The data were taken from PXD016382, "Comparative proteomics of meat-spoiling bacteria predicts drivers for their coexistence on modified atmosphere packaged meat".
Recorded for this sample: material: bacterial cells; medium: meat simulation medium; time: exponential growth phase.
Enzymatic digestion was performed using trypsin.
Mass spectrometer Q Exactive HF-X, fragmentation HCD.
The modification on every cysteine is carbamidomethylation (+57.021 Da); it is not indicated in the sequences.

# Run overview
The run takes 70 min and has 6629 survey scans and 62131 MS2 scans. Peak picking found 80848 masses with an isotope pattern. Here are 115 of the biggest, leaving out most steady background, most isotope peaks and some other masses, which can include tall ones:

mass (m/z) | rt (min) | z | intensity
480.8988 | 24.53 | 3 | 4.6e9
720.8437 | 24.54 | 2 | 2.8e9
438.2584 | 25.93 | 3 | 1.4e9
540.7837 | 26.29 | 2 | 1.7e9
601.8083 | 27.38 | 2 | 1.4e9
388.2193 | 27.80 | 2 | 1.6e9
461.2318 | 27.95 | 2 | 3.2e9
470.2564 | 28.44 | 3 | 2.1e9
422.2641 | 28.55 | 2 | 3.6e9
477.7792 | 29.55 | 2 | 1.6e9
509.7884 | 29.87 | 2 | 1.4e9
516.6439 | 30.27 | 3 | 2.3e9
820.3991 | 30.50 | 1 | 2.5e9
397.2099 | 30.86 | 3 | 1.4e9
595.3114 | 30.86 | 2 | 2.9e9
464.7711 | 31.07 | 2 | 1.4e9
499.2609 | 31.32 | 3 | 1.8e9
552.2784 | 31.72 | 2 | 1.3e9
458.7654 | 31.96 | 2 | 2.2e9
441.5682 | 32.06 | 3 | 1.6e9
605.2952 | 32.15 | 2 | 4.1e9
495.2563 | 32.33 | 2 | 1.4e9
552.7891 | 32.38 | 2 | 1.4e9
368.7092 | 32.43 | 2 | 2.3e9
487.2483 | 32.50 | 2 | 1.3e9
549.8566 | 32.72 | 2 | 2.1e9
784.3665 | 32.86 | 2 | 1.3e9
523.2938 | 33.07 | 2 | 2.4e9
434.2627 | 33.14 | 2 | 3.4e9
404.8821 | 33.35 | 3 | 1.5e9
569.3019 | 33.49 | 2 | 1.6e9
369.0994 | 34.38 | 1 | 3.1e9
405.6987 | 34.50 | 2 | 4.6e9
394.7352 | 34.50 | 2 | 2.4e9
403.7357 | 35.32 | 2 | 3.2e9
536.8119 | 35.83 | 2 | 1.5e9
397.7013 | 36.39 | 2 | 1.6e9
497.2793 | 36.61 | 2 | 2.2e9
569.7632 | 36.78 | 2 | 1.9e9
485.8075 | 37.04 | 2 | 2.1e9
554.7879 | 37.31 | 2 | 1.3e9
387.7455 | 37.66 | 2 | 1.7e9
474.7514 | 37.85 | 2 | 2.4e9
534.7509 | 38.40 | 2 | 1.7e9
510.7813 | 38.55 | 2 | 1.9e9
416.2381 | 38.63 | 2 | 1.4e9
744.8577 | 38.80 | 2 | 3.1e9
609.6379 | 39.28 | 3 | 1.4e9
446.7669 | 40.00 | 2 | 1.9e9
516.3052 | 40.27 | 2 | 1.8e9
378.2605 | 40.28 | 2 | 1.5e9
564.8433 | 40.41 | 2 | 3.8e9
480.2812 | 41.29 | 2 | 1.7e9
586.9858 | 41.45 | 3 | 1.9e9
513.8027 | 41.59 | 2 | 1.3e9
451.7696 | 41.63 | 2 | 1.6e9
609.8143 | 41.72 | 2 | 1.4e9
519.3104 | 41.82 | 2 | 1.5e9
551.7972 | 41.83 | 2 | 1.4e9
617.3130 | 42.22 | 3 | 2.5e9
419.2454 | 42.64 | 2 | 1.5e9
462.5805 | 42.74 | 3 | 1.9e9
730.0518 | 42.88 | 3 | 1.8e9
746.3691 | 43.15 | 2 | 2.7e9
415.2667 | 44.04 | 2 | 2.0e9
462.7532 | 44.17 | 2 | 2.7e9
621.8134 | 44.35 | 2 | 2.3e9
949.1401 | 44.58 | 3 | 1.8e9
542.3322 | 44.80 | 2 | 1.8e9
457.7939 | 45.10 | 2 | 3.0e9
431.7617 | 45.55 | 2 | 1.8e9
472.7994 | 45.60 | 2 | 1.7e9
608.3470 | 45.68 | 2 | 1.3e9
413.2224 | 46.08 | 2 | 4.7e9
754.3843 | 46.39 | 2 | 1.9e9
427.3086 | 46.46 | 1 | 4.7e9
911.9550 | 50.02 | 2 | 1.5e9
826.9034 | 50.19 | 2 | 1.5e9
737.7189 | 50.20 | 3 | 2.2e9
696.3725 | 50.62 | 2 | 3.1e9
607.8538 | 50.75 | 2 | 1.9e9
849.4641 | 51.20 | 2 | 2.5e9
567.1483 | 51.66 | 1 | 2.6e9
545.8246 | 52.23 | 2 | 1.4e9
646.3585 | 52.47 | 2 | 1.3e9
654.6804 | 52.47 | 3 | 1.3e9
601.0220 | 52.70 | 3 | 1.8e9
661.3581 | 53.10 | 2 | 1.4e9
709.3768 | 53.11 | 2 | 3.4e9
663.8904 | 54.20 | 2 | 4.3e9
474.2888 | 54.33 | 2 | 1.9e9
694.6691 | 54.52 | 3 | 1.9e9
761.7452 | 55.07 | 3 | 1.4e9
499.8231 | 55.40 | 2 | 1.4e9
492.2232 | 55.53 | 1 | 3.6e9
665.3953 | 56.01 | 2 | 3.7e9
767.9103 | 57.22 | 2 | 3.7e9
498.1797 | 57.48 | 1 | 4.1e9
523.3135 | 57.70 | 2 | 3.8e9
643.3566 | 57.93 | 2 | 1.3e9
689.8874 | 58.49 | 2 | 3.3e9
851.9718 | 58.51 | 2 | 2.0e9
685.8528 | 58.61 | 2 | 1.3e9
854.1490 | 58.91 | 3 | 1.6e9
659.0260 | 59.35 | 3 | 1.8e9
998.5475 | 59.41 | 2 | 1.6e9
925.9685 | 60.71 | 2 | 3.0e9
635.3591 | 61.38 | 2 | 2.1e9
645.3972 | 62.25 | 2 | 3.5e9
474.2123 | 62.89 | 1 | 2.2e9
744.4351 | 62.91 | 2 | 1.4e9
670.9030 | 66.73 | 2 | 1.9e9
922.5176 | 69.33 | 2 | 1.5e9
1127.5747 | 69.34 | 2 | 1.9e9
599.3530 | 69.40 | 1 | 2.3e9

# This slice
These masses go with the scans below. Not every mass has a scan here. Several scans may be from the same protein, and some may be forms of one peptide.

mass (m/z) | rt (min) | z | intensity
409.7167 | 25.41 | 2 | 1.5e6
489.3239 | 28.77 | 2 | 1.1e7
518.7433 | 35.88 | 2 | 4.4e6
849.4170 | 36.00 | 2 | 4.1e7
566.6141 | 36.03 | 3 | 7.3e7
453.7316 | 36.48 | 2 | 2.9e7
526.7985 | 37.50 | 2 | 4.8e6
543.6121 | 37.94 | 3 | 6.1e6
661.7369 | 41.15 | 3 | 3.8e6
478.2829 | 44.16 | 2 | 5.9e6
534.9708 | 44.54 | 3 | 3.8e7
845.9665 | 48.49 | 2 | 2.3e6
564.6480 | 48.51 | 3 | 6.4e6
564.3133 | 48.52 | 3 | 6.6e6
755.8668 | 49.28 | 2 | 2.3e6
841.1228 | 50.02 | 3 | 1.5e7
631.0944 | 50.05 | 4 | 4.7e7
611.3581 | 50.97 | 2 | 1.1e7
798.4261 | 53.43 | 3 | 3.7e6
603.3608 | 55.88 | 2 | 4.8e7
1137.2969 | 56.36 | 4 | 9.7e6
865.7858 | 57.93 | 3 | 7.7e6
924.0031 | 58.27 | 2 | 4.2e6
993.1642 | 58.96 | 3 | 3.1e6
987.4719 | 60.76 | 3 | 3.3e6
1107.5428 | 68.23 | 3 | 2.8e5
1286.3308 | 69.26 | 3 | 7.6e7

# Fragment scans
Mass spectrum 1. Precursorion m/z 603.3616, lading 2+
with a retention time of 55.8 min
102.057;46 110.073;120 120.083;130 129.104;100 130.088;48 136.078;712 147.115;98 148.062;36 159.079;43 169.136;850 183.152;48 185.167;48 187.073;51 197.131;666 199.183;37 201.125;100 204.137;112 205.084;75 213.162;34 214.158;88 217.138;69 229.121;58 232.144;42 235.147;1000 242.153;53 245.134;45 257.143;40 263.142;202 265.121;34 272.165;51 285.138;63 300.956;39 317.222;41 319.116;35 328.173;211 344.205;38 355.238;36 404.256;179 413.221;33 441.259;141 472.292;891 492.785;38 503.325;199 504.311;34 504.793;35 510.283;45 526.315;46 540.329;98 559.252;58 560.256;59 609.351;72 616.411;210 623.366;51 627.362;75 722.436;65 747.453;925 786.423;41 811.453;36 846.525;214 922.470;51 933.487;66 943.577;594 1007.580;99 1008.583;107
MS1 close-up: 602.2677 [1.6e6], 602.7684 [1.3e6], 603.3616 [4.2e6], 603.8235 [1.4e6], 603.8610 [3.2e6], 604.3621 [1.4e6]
Candidates:
- YVPVMIVSIGK	very high, 99%
Source protein: Nitroreductase family protein (RAK27_07095, A0AAW9K3Z7)
What each peak is:
ion	m/z
y1	147.12
y2	204.14
y3	317.22
y4	404.26
y5	503.33
y6	616.41
y7	747.45
y8	846.53
y9	943.58
y9^2	472.29
b2	263.14
y1-H2O	129.10
y1-NH3	130.09
b2-H2O	245.13
b4-H2O	441.26
a2	235.15
internal VP-CO	169.14
internal IV-CO	185.17
internal VP	197.13
internal SI	201.13
internal IV	213.16
internal PVM	328.17
internal VMI	344.21
internal PVMIV	540.33
internal PVMIVS	627.36
Imm-Y	136.08

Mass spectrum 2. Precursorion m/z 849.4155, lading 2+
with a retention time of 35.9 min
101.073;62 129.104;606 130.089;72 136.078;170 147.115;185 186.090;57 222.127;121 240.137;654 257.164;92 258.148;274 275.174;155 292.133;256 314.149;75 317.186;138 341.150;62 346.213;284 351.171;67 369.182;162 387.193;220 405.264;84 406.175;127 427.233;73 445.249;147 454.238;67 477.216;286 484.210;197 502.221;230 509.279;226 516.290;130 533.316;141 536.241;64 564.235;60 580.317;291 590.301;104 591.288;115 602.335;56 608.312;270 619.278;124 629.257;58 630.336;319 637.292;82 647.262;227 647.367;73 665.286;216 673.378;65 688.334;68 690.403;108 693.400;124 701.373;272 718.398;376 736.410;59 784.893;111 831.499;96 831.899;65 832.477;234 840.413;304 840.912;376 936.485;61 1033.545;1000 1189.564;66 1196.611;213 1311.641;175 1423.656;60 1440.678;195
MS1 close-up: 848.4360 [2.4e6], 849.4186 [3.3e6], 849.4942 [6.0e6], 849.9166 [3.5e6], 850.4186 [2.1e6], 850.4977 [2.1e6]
Candidates:
- EKEDYPNEIAYAQK	very high, 99%
Source protein: ABC transporter permease subunit (RAK27_10385, A0AAW9JQU6)
What each peak is:
ion	m/z
y1	147.12
y2	275.17
y3	346.21
y4	509.28
y5	580.32
y6	693.40
y8	936.49
y9	1033.55
y10	1196.61
y11	1311.64
y12	1440.68
y13^2	784.89
b2	258.15
b3	387.19
b4	502.22
b5	665.29
b10	1189.56
b12	1423.66
y1-H2O	129.10
y1-NH3	130.09
y2-H2O	257.16
y10-NH3^2	590.30
b2-H2O	240.14
b3-H2O	369.18
b4-H2O	484.21
a5	637.29
precursor-H2O^2	840.41
internal PNE	341.15
internal PNEI	454.24
internal KEDY	536.24
internal PNEIAY	688.33
Imm-Q	101.07
Imm-Y	136.08
precursor-H2O^2 isotope	840.91

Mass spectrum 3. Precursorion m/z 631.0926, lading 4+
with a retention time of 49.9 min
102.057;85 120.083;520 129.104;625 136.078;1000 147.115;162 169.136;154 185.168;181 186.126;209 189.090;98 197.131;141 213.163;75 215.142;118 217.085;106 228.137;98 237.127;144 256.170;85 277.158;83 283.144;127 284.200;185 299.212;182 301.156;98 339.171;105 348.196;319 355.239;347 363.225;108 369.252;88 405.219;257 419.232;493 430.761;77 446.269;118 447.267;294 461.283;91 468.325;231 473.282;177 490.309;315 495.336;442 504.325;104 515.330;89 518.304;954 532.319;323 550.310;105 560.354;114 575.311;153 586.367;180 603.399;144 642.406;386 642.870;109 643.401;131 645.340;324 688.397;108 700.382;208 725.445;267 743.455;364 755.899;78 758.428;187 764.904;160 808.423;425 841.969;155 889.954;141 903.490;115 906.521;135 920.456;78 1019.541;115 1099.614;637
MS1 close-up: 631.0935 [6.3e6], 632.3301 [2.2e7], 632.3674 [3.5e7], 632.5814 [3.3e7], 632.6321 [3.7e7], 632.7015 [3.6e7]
Candidates:
- KGIPVFTYSEDGKPVTNLEEAVK	very high, 99%
Source protein: ABC transporter permease subunit (RAK27_10385, A0AAW9JQU6)
What each peak is:
ion	m/z
y1	147.12
y4	446.27
y5	575.31
y6	688.40
y8	903.49
y10	1099.61
y10^2	550.31
y12^2	642.87
y13^2	700.38
y14^2	764.90
y15^2	808.42
y16^2	889.95
b2	186.13
b3	299.21
b5	495.34
b6	642.41
b7	743.46
b8	906.52
y1-H2O	129.10
y14-H2O^2	755.90
b7-H2O	725.45
b7-H2O^2	363.23
internal PV-CO	169.14
internal SE-CO	189.09
internal PV	197.13
internal SE	217.09
internal NL	228.14
internal DGK	301.16
internal VFT	348.20
Imm-E	102.06
Imm-F	120.08
Imm-Y	136.08

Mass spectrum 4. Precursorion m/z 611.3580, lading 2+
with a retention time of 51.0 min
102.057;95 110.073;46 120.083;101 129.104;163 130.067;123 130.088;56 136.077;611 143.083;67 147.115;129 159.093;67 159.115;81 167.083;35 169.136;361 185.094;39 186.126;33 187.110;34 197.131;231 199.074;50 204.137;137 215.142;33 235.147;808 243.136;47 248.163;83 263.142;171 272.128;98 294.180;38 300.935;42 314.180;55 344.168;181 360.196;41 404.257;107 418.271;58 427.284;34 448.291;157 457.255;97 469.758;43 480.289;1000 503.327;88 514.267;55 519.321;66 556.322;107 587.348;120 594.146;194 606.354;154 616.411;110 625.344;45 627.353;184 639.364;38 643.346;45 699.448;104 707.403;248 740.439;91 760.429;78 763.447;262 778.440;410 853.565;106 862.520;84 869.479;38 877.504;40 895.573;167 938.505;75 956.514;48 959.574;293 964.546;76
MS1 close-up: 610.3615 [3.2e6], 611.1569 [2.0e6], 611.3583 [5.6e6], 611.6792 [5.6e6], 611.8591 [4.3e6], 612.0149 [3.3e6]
Compared with scan 1, this peptide measures about 15.99 Da heavier. Recurring here: that scan's b2, y1, y2, y4, y5 and y6. Moved by the same mass, divided by the ion's charge: scan 1's y7 to 763.45, y8 to 862.52, y9 to 959.57, y9^2 to 480.29.
Candidates:
- YVPVM(ox)IVSIGK	very high, 99%
Source protein: Nitroreductase family protein (RAK27_07095, A0AAW9K3Z7)
What each peak is:
ion	m/z
y1	147.12
y2	204.14
y4	404.26
y5	503.33
y6	616.41
y7	763.45
y8	862.52
y9	959.57
y9^2	480.29
b2	263.14
b3	360.20
y1-H2O	129.10
y1-NH3	130.09
y2-H2O	186.13
y2-NH3	187.11
y7-CH4SO	699.45
y9-CH4SO	895.57
y9-CH4SO^2	448.29
a2	235.15
internal VP-CO	169.14
internal VP	197.13
internal PVM(ox)	344.17
internal PVM(ox)I	457.26
internal PVM(ox)IV	556.32
Imm-Y	136.08
Another precursor seems to contribute: ANKAELIESVATSTGLTK (3+), giving y2 248.16, y4 418.27, b5 514.27, y5 519.32, y6 606.35, b6 627.35, y7 707.40, b7 740.44, y8 778.44, b8 869.48, b9 956.51, y10 964.55

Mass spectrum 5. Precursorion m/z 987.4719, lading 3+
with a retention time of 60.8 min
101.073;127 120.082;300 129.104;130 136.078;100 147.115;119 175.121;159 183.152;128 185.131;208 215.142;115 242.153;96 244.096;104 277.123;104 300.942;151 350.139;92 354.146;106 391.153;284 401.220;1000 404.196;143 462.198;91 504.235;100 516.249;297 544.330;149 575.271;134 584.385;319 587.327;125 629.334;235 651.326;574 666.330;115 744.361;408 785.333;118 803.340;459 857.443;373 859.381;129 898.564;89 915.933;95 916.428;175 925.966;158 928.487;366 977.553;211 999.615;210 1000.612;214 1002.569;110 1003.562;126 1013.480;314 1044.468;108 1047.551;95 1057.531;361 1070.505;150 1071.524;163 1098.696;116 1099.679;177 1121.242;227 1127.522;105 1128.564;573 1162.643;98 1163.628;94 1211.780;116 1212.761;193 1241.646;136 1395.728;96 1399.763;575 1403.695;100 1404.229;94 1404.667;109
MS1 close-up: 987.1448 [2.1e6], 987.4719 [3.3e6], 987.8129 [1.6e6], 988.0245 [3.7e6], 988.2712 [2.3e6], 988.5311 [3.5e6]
Candidates:
- THGYETNPIGGFEADQLAEALDLDPER isolated at M+2	moderate, 75%
- THGYETNPIGGFEADQ(deam)LAEALDLDPER isolated at M+1	very low, 15%
A deamidated peptide is hard to tell from a heavier isotope of the unmodified one.
Source protein: Nitroreductase family protein (RAK27_07095, A0AAW9K3Z7)
What each peak is (top candidate):
ion	m/z
y1	175.12
y3	401.22
y4	516.25
y5	629.33
y6	744.36
y7	857.44
y8	928.49
y9	1057.53
y10	1128.56
y11	1241.65
b7	803.34
b9	1013.48
b10	1070.51
b11	1127.52
b16^2	859.38
b17^2	915.93
b7-H2O	785.33
internal LA	185.13
internal QL	242.15
internal DQ	244.10
internal FE	277.12
internal GYE	350.14
Imm-Q	101.07
Imm-F	120.08
Imm-Y	136.08
b17^2 isotope	916.43

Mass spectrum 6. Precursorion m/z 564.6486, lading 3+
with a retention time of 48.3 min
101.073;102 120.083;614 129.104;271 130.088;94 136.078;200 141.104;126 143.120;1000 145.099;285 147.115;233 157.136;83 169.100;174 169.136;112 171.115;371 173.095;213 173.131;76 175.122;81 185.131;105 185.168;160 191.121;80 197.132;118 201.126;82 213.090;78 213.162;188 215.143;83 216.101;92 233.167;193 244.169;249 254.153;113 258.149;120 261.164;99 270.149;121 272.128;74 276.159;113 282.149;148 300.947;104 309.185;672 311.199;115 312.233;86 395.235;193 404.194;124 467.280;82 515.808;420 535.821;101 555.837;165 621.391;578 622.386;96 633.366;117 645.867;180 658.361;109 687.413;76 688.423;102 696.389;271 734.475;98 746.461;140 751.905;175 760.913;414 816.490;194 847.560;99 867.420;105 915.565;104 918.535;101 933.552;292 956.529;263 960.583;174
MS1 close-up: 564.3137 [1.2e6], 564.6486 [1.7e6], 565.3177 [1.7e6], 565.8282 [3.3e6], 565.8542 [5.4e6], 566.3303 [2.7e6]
Candidates:
- AVETGYDSIRLPIEK isolated at M+1	high, 90%
Source protein: Nitroreductase family protein (RAK27_07095, A0AAW9K3Z7)
What each peak is:
ion	m/z
y1	147.12
y2	276.16
y9^2	535.82
y11^2	645.87
y12^2	696.39
y13^2	760.91
b2	171.12
y1-H2O	129.10
y1-NH3	130.09
y2-H2O	258.15
y13-H2O^2	751.91
b3-H2O	282.15
a2	143.12
Imm-Y	136.08

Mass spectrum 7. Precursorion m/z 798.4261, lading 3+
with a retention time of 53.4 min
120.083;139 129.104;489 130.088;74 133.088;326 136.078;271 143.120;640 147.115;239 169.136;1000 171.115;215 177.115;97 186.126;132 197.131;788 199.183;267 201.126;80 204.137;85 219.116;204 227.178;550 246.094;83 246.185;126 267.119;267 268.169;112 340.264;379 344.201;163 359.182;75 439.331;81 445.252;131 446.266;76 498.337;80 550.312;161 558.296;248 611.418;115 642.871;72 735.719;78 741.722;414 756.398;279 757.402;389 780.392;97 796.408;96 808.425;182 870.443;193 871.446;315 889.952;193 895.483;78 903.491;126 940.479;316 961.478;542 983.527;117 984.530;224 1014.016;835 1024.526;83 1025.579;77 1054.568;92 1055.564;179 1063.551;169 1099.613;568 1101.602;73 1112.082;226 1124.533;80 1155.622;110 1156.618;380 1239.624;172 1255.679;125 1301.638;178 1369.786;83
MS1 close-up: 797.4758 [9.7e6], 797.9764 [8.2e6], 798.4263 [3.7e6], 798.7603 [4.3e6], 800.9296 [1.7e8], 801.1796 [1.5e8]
Against scan 3, the neutral mass is about 128.08 Da lighter. The peaks in common include that scan's y1, y4, y8, y10, y10^2, y12^2, y15^2 and y16^2.
Candidates:
- GIPVFTYSEDGKPVTNLEEAVK	very high, 99%
Source protein: ABC transporter permease subunit (RAK27_10385, A0AAW9JQU6)
What each peak is:
ion	m/z
y1	147.12
y2	246.19
y4	446.27
y8	903.49
y10	1099.61
y10^2	550.31
y12^2	642.87
y15^2	808.43
y16^2	889.95
y17^2	940.48
y18^2	1014.02
y19^2	1063.55
y20^2	1112.08
y20^3	741.72
b2	171.12
b3	268.17
b15^2	796.41
y1-H2O	129.10
y1-NH3	130.09
y14-NH3^2	756.40
a2	143.12
internal PVF	344.20
internal PVFT	445.25
Imm-F	120.08
Imm-Y	136.08

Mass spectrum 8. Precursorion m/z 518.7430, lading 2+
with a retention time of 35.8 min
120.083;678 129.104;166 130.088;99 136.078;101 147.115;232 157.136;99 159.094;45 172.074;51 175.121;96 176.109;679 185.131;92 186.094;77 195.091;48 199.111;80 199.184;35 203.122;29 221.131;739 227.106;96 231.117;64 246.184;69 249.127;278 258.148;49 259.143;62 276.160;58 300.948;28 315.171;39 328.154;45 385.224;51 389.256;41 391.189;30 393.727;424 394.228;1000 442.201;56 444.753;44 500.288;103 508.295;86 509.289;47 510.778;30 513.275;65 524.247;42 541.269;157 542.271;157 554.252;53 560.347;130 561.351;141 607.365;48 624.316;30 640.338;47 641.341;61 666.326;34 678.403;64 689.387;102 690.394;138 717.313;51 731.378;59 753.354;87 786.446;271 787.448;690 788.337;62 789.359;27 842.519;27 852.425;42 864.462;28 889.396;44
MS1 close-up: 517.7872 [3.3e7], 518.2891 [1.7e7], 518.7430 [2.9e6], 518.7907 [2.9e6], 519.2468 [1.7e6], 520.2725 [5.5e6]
Candidates:
- FTAYYDEK	very high, 99%
Source protein: MerR family transcriptional regulator (RAK27_02735, A0AAW9K2M2)
What each peak is:
ion	m/z
y1	147.12
y2	276.16
y3	391.19
y4	554.25
y5	717.31
y6	788.34
y7	889.40
b2	249.13
y1-H2O	129.10
y1-NH3	130.09
y2-H2O	258.15
b2-H2O	231.12
a2	221.13
Imm-F	120.08
Imm-Y	136.08

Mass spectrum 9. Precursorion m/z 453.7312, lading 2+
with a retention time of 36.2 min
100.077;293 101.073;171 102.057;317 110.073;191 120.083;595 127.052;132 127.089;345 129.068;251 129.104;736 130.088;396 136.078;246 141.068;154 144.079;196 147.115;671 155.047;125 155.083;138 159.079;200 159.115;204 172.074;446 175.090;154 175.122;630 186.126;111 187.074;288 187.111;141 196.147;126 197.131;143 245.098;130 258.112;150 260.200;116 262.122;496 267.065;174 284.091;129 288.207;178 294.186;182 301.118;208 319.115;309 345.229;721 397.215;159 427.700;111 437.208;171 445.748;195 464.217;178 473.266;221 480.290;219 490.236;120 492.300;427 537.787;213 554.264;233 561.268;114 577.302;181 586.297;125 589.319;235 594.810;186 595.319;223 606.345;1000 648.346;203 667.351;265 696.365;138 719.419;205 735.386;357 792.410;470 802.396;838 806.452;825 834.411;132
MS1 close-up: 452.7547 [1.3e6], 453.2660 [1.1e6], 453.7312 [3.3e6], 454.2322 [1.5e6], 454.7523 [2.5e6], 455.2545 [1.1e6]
Candidates:
- NGENFGIR	very high, 99%
Source protein: DUF1116 domain-containing protein (RAK27_04675, A0AAW9K2I0)
What each peak is:
ion	m/z
y1	175.12
y2	288.21
y3	345.23
y4	492.30
y5	606.35
y6	735.39
y7	792.41
b2	172.07
b3	301.12
y5-NH3	589.32
b2-NH3	155.05
b3-NH3	284.09
a2	144.08
Imm-E	102.06
Imm-F	120.08

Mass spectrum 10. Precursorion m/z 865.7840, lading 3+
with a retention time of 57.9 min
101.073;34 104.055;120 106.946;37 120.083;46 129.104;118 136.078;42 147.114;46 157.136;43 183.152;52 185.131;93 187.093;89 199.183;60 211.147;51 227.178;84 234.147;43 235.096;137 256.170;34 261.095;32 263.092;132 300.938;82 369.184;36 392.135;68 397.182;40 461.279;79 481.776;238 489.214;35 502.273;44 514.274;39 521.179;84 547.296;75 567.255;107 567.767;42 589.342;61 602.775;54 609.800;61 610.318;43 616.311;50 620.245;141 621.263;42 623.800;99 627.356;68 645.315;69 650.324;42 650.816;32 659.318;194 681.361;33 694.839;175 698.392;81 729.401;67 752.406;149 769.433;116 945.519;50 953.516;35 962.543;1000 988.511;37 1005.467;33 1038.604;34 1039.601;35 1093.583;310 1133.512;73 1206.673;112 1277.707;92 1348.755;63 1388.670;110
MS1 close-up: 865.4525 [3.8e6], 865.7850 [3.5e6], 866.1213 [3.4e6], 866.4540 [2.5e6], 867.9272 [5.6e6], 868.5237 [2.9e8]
Candidates:
- MMEEVKEQQLAAIMPLYQNLSK isolated at M+1	very high, 99%
Source protein: Nitroreductase family protein (RAK27_07095, A0AAW9K3Z7)
What each peak is:
ion	m/z
y1	147.11
y2	234.15
y4	461.28
y5	589.34
y6	752.41
y8	962.54
y8^2	481.78
y9	1093.58
y9^2	547.30
y10	1206.67
y11	1277.71
y12	1348.76
b2	263.09
b3	392.14
b4	521.18
b5	620.25
b9	1133.51
b9^2	567.26
b10^2	623.80
b11^2	659.32
b12	1388.67
b12^2	694.84
y1-H2O	129.10
y8-NH3	945.52
a2	235.10
internal LA-CO	157.14
internal PL-CO	183.15
internal LA	185.13
internal PL	211.15
internal LAA	256.17
internal ME	261.10
internal PLYQ	502.27
internal PLYQNL	729.40
Imm-Q	101.07
Imm-M	104.06
Imm-Y	136.08

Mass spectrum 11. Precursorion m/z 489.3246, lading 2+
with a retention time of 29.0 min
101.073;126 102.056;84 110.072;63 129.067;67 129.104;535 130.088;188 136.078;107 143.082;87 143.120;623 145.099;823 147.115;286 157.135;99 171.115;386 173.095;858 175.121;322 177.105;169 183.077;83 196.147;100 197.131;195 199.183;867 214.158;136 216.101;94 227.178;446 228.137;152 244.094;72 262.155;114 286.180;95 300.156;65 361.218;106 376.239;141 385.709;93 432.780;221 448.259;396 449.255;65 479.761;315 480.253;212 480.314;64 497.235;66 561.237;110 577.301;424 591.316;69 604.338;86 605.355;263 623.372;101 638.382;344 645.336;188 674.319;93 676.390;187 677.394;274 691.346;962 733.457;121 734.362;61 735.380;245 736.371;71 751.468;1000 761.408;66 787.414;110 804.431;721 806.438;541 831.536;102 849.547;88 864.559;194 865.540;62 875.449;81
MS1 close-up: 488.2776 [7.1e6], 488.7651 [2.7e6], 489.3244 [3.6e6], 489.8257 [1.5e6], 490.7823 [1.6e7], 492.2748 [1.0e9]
Candidates:
- LLLTRPHK	very high, 98%
Source protein: ABC transporter permease subunit (RAK27_10385, A0AAW9JQU6)
What each peak is:
ion	m/z
y1	147.12
y5	638.38
y6	751.47
y6^2	376.24
y7	864.56
y7^2	432.78
b2	227.18
b7	831.54
y1-H2O	129.10
y1-NH3	130.09
y6-H2O	733.46
a2	199.18
precursor-H2O^2	480.31
Imm-H	110.07
Another precursor seems to contribute: TALNESVSR (2+), giving b2 173.10, y1 175.12, y2 262.16, b3 286.18, y4 448.26, y5 577.30, y6 691.35, y7 804.43

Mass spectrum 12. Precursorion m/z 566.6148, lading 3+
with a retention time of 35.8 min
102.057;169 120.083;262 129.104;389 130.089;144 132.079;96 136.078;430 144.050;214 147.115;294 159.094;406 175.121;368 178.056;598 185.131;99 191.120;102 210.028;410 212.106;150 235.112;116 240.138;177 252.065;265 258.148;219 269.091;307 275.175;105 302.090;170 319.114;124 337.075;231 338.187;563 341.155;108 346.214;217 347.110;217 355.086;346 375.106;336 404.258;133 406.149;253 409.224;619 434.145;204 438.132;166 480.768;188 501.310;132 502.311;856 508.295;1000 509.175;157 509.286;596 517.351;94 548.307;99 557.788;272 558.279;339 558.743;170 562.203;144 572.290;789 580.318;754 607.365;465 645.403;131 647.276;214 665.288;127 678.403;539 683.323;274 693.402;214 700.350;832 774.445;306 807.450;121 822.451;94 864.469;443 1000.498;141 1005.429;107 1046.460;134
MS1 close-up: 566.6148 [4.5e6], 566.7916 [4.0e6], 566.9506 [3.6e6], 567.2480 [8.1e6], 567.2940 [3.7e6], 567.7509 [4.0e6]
The same neutral mass as scan 2, at another charge and at about the same time. Recurring here: scan 2's b2, b5, y1, y2, y3, y5 and y6.
Candidates:
- EKEDYPNEIAYAQK	very high, 99%
Source protein: ABC transporter permease subunit (RAK27_10385, A0AAW9JQU6)
What each peak is:
ion	m/z
y1	147.12
y2	275.18
y3	346.21
y5	580.32
y6	693.40
y7	822.45
b2	258.15
b5	665.29
b8	1005.43
y1-H2O	129.10
y1-NH3	130.09
b2-H2O	240.14
b5-H2O	647.28
a1	102.06
Imm-Y	136.08

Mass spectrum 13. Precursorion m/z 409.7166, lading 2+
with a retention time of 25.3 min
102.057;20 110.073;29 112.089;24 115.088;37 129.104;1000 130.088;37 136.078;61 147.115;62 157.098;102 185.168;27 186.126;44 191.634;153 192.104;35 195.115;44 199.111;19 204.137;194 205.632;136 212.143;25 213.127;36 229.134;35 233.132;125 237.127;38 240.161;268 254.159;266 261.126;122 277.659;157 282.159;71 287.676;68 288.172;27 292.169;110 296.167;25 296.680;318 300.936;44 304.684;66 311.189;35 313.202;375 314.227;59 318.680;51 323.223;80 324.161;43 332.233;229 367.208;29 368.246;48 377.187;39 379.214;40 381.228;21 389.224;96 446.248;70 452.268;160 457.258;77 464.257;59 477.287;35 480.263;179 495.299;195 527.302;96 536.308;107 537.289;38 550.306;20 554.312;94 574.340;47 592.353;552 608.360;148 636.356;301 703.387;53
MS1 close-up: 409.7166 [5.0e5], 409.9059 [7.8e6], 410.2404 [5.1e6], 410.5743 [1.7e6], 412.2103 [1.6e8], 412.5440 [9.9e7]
Candidates: none found

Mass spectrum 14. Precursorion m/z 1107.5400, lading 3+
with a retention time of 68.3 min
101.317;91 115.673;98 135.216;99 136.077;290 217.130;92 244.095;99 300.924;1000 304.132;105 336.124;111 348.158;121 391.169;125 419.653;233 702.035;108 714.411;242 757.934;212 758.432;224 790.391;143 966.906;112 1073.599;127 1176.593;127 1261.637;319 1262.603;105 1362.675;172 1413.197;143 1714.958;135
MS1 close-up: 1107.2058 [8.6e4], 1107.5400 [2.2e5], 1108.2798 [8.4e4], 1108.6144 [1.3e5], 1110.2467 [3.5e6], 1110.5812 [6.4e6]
Candidates: unassigned

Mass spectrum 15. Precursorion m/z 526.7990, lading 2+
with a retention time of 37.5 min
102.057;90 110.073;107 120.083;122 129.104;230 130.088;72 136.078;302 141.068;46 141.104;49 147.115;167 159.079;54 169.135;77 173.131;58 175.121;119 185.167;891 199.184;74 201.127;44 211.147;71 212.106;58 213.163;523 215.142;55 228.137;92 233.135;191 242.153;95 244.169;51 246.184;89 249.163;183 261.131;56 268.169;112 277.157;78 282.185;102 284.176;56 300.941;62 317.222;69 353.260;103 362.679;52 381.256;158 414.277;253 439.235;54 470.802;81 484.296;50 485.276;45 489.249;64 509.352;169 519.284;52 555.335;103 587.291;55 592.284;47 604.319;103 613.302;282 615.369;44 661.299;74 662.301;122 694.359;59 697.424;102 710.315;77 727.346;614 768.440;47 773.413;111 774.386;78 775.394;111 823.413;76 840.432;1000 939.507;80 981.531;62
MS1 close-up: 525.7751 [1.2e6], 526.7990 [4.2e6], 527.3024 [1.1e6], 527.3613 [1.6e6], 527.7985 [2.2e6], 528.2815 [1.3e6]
Candidates:
- LVINSSTYR	very high, 99%
Source protein: DUF3781 domain-containing protein (RAK27_02440, A0AAW9JM89)
What each peak is:
ion	m/z
y1	175.12
y3	439.24
y5	613.30
y6	727.35
y7	840.43
y8	939.51
b2	213.16
y6-NH3	710.32
y7-NH3	823.41
a2	185.17
internal IN	228.14
Imm-Y	136.08

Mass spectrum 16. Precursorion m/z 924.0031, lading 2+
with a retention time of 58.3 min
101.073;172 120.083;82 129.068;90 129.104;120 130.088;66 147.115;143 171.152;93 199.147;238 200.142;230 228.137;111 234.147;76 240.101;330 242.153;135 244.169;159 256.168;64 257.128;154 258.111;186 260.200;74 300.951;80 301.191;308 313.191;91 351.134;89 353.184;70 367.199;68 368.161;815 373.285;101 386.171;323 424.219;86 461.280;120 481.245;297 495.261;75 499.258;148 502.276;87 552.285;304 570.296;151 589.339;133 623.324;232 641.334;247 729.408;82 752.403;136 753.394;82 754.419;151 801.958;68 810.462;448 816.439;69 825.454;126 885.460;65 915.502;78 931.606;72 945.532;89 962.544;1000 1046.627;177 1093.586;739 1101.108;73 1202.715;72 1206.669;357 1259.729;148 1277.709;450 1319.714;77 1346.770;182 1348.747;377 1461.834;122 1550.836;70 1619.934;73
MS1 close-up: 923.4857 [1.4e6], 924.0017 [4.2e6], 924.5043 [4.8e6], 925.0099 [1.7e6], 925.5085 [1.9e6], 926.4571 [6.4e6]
Candidates:
- EQQLAAIMPLYQNLSK	very high, 99%
Source protein: Nitroreductase family protein (RAK27_07095, A0AAW9K3Z7)
What each peak is:
ion	m/z
y1	147.12
y2	234.15
y4	461.28
y5	589.34
y6	752.40
y8	962.54
y9	1093.59
y10	1206.67
y11	1277.71
y12	1348.75
y13	1461.83
b2	258.11
b3	386.17
b4	499.26
b5	570.30
b6	641.33
b7	754.42
b8	885.46
y1-H2O	129.10
y1-NH3	130.09
b2-H2O	240.10
b3-H2O	368.16
b4-H2O	481.25
b5-H2O	552.29
b6-H2O	623.32
internal NL-CO	200.14
internal NL	228.14
internal QL	242.15
internal LAA	256.17
internal QQ	257.13
internal QLA	313.19
internal PLYQ	502.28
internal PLYQNL	729.41
Imm-Q	101.07

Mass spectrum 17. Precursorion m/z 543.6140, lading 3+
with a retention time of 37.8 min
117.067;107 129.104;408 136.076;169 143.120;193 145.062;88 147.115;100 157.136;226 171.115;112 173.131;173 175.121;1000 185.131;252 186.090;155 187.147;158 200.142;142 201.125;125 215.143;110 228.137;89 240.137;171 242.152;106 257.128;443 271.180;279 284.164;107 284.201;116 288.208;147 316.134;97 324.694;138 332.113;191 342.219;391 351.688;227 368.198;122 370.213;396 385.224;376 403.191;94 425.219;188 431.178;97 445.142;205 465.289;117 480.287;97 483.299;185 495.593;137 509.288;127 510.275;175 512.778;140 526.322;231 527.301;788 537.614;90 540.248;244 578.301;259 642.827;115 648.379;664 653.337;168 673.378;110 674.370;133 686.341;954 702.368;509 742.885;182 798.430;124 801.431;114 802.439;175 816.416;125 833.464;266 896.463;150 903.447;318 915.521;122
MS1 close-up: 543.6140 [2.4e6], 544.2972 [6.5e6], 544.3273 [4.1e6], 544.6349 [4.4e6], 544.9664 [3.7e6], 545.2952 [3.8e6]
Candidates: none found

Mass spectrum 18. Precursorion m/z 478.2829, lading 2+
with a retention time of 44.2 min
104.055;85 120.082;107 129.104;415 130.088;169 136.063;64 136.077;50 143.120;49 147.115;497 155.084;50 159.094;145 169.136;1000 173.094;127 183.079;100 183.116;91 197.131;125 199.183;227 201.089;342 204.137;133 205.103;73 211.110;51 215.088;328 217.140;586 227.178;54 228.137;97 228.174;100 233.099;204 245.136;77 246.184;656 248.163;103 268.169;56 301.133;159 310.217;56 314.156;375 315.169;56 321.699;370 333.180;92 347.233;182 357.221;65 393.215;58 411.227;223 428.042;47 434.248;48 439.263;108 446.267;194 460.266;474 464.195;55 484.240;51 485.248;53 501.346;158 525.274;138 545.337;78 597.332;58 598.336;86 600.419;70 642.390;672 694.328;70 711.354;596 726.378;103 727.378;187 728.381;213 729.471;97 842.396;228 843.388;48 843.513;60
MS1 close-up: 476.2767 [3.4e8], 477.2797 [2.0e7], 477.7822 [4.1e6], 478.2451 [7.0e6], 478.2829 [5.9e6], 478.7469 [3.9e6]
Candidates:
- EAIPVLEGK	very high, 99%
Source protein: DUF1116 domain-containing protein (RAK27_04675, A0AAW9K2I0)
What each peak is:
ion	m/z
y1	147.12
y2	204.14
y3	333.18
y4	446.27
y5	545.34
y6	642.39
y6^2	321.70
b2	201.09
b4	411.23
y1-H2O	129.10
y1-NH3	130.09
y3-H2O	315.17
b2-H2O	183.08
b4-H2O	393.22
a2	173.09
internal IPV	310.22
internal PVLE	439.26

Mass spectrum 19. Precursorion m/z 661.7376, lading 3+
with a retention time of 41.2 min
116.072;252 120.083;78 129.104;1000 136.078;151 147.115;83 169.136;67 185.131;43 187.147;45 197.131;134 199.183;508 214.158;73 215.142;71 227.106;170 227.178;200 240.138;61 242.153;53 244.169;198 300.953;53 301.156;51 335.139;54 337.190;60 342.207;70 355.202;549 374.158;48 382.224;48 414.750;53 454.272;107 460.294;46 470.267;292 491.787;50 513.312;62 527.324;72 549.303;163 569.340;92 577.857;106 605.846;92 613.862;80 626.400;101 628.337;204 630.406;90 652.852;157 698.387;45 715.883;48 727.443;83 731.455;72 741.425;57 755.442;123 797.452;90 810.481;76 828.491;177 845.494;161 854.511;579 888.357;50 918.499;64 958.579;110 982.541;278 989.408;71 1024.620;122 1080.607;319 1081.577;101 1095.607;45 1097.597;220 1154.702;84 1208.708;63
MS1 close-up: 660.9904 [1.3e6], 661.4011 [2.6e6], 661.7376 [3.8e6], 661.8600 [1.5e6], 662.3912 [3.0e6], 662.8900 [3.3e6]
Candidates:
- KVVETGITPVINTGIANKK isolated at M+1	very high, 99%
Source protein: DUF1116 domain-containing protein (RAK27_04675, A0AAW9K2I0)
What each peak is:
ion	m/z
y1	147.12
y4	460.29
y6	630.41
y7	731.46
y8	845.49
y9	958.58
y11	1154.70
y11^2	577.86
b7	727.44
b8	828.49
b8^2	414.75
b10	1024.62
y1-H2O	129.10
y11-NH3^2	569.34
y15-NH3^2	755.44
b8-H2O	810.48
b9-H2O^2	454.27

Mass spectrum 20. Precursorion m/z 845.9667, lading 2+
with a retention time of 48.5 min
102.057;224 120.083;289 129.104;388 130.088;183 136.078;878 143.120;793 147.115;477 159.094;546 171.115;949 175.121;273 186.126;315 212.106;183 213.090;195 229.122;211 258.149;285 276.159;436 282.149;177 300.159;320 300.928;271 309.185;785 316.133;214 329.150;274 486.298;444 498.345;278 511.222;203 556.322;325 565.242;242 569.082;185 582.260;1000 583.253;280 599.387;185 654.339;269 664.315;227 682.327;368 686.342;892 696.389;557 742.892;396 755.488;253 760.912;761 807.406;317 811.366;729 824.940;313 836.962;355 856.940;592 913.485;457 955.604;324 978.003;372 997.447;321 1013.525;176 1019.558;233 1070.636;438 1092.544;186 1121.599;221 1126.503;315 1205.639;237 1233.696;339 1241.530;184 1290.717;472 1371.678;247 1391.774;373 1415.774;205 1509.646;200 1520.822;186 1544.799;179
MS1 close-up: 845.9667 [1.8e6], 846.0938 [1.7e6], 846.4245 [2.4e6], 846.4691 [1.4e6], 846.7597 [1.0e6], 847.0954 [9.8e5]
Candidates:
- AVETGYDSIRLPIEK	very high, 99%
Source protein: Nitroreductase family protein (RAK27_07095, A0AAW9K3Z7)
What each peak is:
ion	m/z
y1	147.12
y2	276.16
y4	486.30
y5	599.39
y6	755.49
y8	955.60
y9	1070.64
y10	1233.70
y11	1290.72
y12	1391.77
y12^2	696.39
y13	1520.82
y13^2	760.91
b2	171.12
b3	300.16
b10	1092.54
b11	1205.64
b13	1415.77
y1-H2O	129.10
y1-NH3	130.09
y2-H2O	258.15
b3-H2O	282.15
a2	143.12
precursor-H2O^2	836.96
internal VE	229.12
Imm-E	102.06
Imm-Y	136.08

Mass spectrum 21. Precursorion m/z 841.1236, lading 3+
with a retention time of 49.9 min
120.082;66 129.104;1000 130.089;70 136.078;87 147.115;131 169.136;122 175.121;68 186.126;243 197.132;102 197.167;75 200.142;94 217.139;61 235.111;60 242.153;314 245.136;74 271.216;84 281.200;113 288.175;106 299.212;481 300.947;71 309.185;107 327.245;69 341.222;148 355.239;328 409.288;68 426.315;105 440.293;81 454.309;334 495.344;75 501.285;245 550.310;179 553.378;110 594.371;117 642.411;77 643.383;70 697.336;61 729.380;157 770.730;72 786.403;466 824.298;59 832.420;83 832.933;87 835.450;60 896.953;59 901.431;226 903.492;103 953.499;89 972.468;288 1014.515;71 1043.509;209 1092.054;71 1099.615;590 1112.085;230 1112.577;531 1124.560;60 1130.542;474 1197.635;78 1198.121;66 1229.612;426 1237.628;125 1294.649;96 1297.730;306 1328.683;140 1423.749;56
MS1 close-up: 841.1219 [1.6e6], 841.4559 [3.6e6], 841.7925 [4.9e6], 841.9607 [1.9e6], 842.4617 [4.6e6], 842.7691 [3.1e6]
Same neutral mass as scan 3, in a different charge state and at about the same time. Shared peaks include scan 3's b2, b3, b6, y1, y8, y10 and y10^2.
Candidates:
- KGIPVFTYSEDGKPVTNLEEAVK	high, 90%
Source protein: ABC transporter permease subunit (RAK27_10385, A0AAW9JQU6)
What each peak is:
ion	m/z
y1	147.12
y8	903.49
y10	1099.62
y10^2	550.31
y20^2	1112.09
b2	186.13
b3	299.21
b6	642.41
b11	1237.63
b12	1294.65
y1-H2O	129.10
y1-NH3	130.09
b3-H2O	281.20
a3	271.22
precursor-NH3^3	835.45
Imm-F	120.08
Imm-Y	136.08

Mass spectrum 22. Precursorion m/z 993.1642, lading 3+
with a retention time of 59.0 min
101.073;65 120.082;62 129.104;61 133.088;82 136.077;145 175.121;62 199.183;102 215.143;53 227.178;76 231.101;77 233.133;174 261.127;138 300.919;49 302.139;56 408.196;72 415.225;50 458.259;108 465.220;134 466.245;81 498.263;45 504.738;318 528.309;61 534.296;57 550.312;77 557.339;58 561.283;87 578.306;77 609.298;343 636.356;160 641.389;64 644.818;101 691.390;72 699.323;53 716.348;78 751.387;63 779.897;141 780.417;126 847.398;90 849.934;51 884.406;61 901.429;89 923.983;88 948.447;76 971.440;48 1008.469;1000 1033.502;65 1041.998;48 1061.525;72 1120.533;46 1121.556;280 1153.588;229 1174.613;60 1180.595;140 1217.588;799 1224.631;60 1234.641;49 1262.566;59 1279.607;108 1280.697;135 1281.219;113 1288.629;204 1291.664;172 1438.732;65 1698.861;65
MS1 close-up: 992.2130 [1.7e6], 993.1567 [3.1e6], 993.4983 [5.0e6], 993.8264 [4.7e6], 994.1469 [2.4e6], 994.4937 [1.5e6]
Candidates:
- ISKEEMTEILTEATLAPSSVNM(ox)QPWR	high, 90%
Source protein: Nitroreductase family protein (RAK27_07095, A0AAW9K3Z7)
What each peak is:
ion	m/z
y1	175.12
y6	847.40
y8	1033.50
y9	1120.53
y10	1217.59
y10^2	609.30
y11	1288.63
y11^2	644.82
b8	948.45
b9	1061.53
b10	1174.61
y7-NH3^2	465.22
y10-CH4SO	1153.59
y11-CH4SO	1224.63
b14-H2O^2	779.90
internal TEA	302.14
internal LTEA	415.23
Imm-Q	101.07

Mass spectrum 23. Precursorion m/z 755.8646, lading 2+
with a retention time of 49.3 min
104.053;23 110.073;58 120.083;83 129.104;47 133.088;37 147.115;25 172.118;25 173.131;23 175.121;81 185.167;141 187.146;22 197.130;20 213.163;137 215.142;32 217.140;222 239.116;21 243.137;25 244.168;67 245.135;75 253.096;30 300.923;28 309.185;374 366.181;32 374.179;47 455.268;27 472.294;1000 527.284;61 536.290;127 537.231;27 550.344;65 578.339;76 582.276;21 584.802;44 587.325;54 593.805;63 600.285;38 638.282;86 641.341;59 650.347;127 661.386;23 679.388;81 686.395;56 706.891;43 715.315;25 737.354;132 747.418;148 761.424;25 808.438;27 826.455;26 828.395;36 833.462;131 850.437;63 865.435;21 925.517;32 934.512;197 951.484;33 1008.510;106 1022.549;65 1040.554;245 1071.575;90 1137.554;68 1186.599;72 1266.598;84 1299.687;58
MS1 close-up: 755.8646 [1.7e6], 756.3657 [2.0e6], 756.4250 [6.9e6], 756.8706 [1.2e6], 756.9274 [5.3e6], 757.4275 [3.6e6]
Candidates:
- MIEEGTIVTAMCR	very high, 99%
Source protein: DUF1116 domain-containing protein (RAK27_04675, A0AAW9K2I0)
What each peak is:
ion	m/z
y1	175.12
y4	537.23
y5	638.28
y6	737.35
y7	850.44
y8	951.48
y9	1008.51
y10	1137.55
y11	1266.60
b2	245.14
b3	374.18
a2	217.14
Imm-M	104.05
Another precursor seems to contribute: VILDHTFVDPSLR (2+), giving b2 213.16, y4 472.29, b5 578.34, y5 587.33, b6 679.39, y6 686.40, b7 826.46, y7 833.46, y8 934.51, b9 1040.55, y9 1071.58, y10 1186.60, y11 1299.69

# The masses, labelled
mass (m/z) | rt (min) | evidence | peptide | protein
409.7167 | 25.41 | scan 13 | unlabelled | -
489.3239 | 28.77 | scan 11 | LLLTRPHK | ABC transporter permease subunit (A0AAW9JQU6)
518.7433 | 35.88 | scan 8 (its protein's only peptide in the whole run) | FTAYYDEK | MerR family transcriptional regulator (A0AAW9K2M2) (rests on one peptide)
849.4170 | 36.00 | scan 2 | EKEDYPNEIAYAQK | ABC transporter permease subunit (A0AAW9JQU6)
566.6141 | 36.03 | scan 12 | EKEDYPNEIAYAQK | ABC transporter permease subunit (A0AAW9JQU6)
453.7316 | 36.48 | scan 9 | NGENFGIR | DUF1116 domain-containing protein (A0AAW9K2I0)
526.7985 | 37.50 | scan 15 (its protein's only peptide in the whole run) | LVINSSTYR | DUF3781 domain-containing protein (A0AAW9JM89) (rests on one peptide)
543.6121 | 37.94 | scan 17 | unlabelled | -
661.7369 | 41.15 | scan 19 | KVVETGITPVINTGIANKK isolated at M+1 | DUF1116 domain-containing protein (A0AAW9K2I0)
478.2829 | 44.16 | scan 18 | EAIPVLEGK | DUF1116 domain-containing protein (A0AAW9K2I0)
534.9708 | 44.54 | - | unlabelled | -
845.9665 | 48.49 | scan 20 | AVETGYDSIRLPIEK | Nitroreductase family protein (A0AAW9K3Z7)
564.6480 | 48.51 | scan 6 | AVETGYDSIRLPIEK isolated at M+1 | Nitroreductase family protein (A0AAW9K3Z7)
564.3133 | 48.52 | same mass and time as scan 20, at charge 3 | AVETGYDSIRLPIEK | Nitroreductase family protein (A0AAW9K3Z7)
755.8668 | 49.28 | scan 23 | MIEEGTIVTAMCR | DUF1116 domain-containing protein (A0AAW9K2I0)
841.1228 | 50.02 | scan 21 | KGIPVFTYSEDGKPVTNLEEAVK | ABC transporter permease subunit (A0AAW9JQU6)
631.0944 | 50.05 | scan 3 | KGIPVFTYSEDGKPVTNLEEAVK | ABC transporter permease subunit (A0AAW9JQU6)
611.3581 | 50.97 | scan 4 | YVPVM(ox)IVSIGK | Nitroreductase family protein (A0AAW9K3Z7)
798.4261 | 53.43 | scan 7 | GIPVFTYSEDGKPVTNLEEAVK | ABC transporter permease subunit (A0AAW9JQU6)
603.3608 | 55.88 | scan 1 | YVPVMIVSIGK | Nitroreductase family protein (A0AAW9K3Z7)
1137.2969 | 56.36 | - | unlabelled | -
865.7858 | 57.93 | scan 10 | MMEEVKEQQLAAIMPLYQNLSK isolated at M+1 | Nitroreductase family protein (A0AAW9K3Z7)
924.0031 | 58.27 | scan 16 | EQQLAAIMPLYQNLSK | Nitroreductase family protein (A0AAW9K3Z7)
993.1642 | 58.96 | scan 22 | ISKEEMTEILTEATLAPSSVNM(ox)QPWR | Nitroreductase family protein (A0AAW9K3Z7)
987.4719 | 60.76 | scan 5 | THGYETNPIGGFEADQLAEALDLDPER isolated at M+2 (uncertain) | Nitroreductase family protein (A0AAW9K3Z7)
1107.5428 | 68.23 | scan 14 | unlabelled | -
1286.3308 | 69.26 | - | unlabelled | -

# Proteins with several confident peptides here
- Scans 1, 4, 5, 6, 10, 16, 20 and 22: 6 peptides of Nitroreductase family protein (RAK27_07095, A0AAW9K3Z7). These scans cover residues 26-51, 107-128 and 152-204 of its 209 residues.
- Scans 2, 3, 7, 11, 12 and 21: 4 peptides of ABC transporter permease subunit (RAK27_10385, A0AAW9JQU6). These scans cover residues 65-87, 100-113 and 175-182 of its 353 residues.
- Scans 9, 18, 19 and 23: 4 peptides of DUF1116 domain-containing protein (RAK27_04675, A0AAW9K2I0). These scans cover residues 32-40, 246-266 and 369-387 of its 420 residues.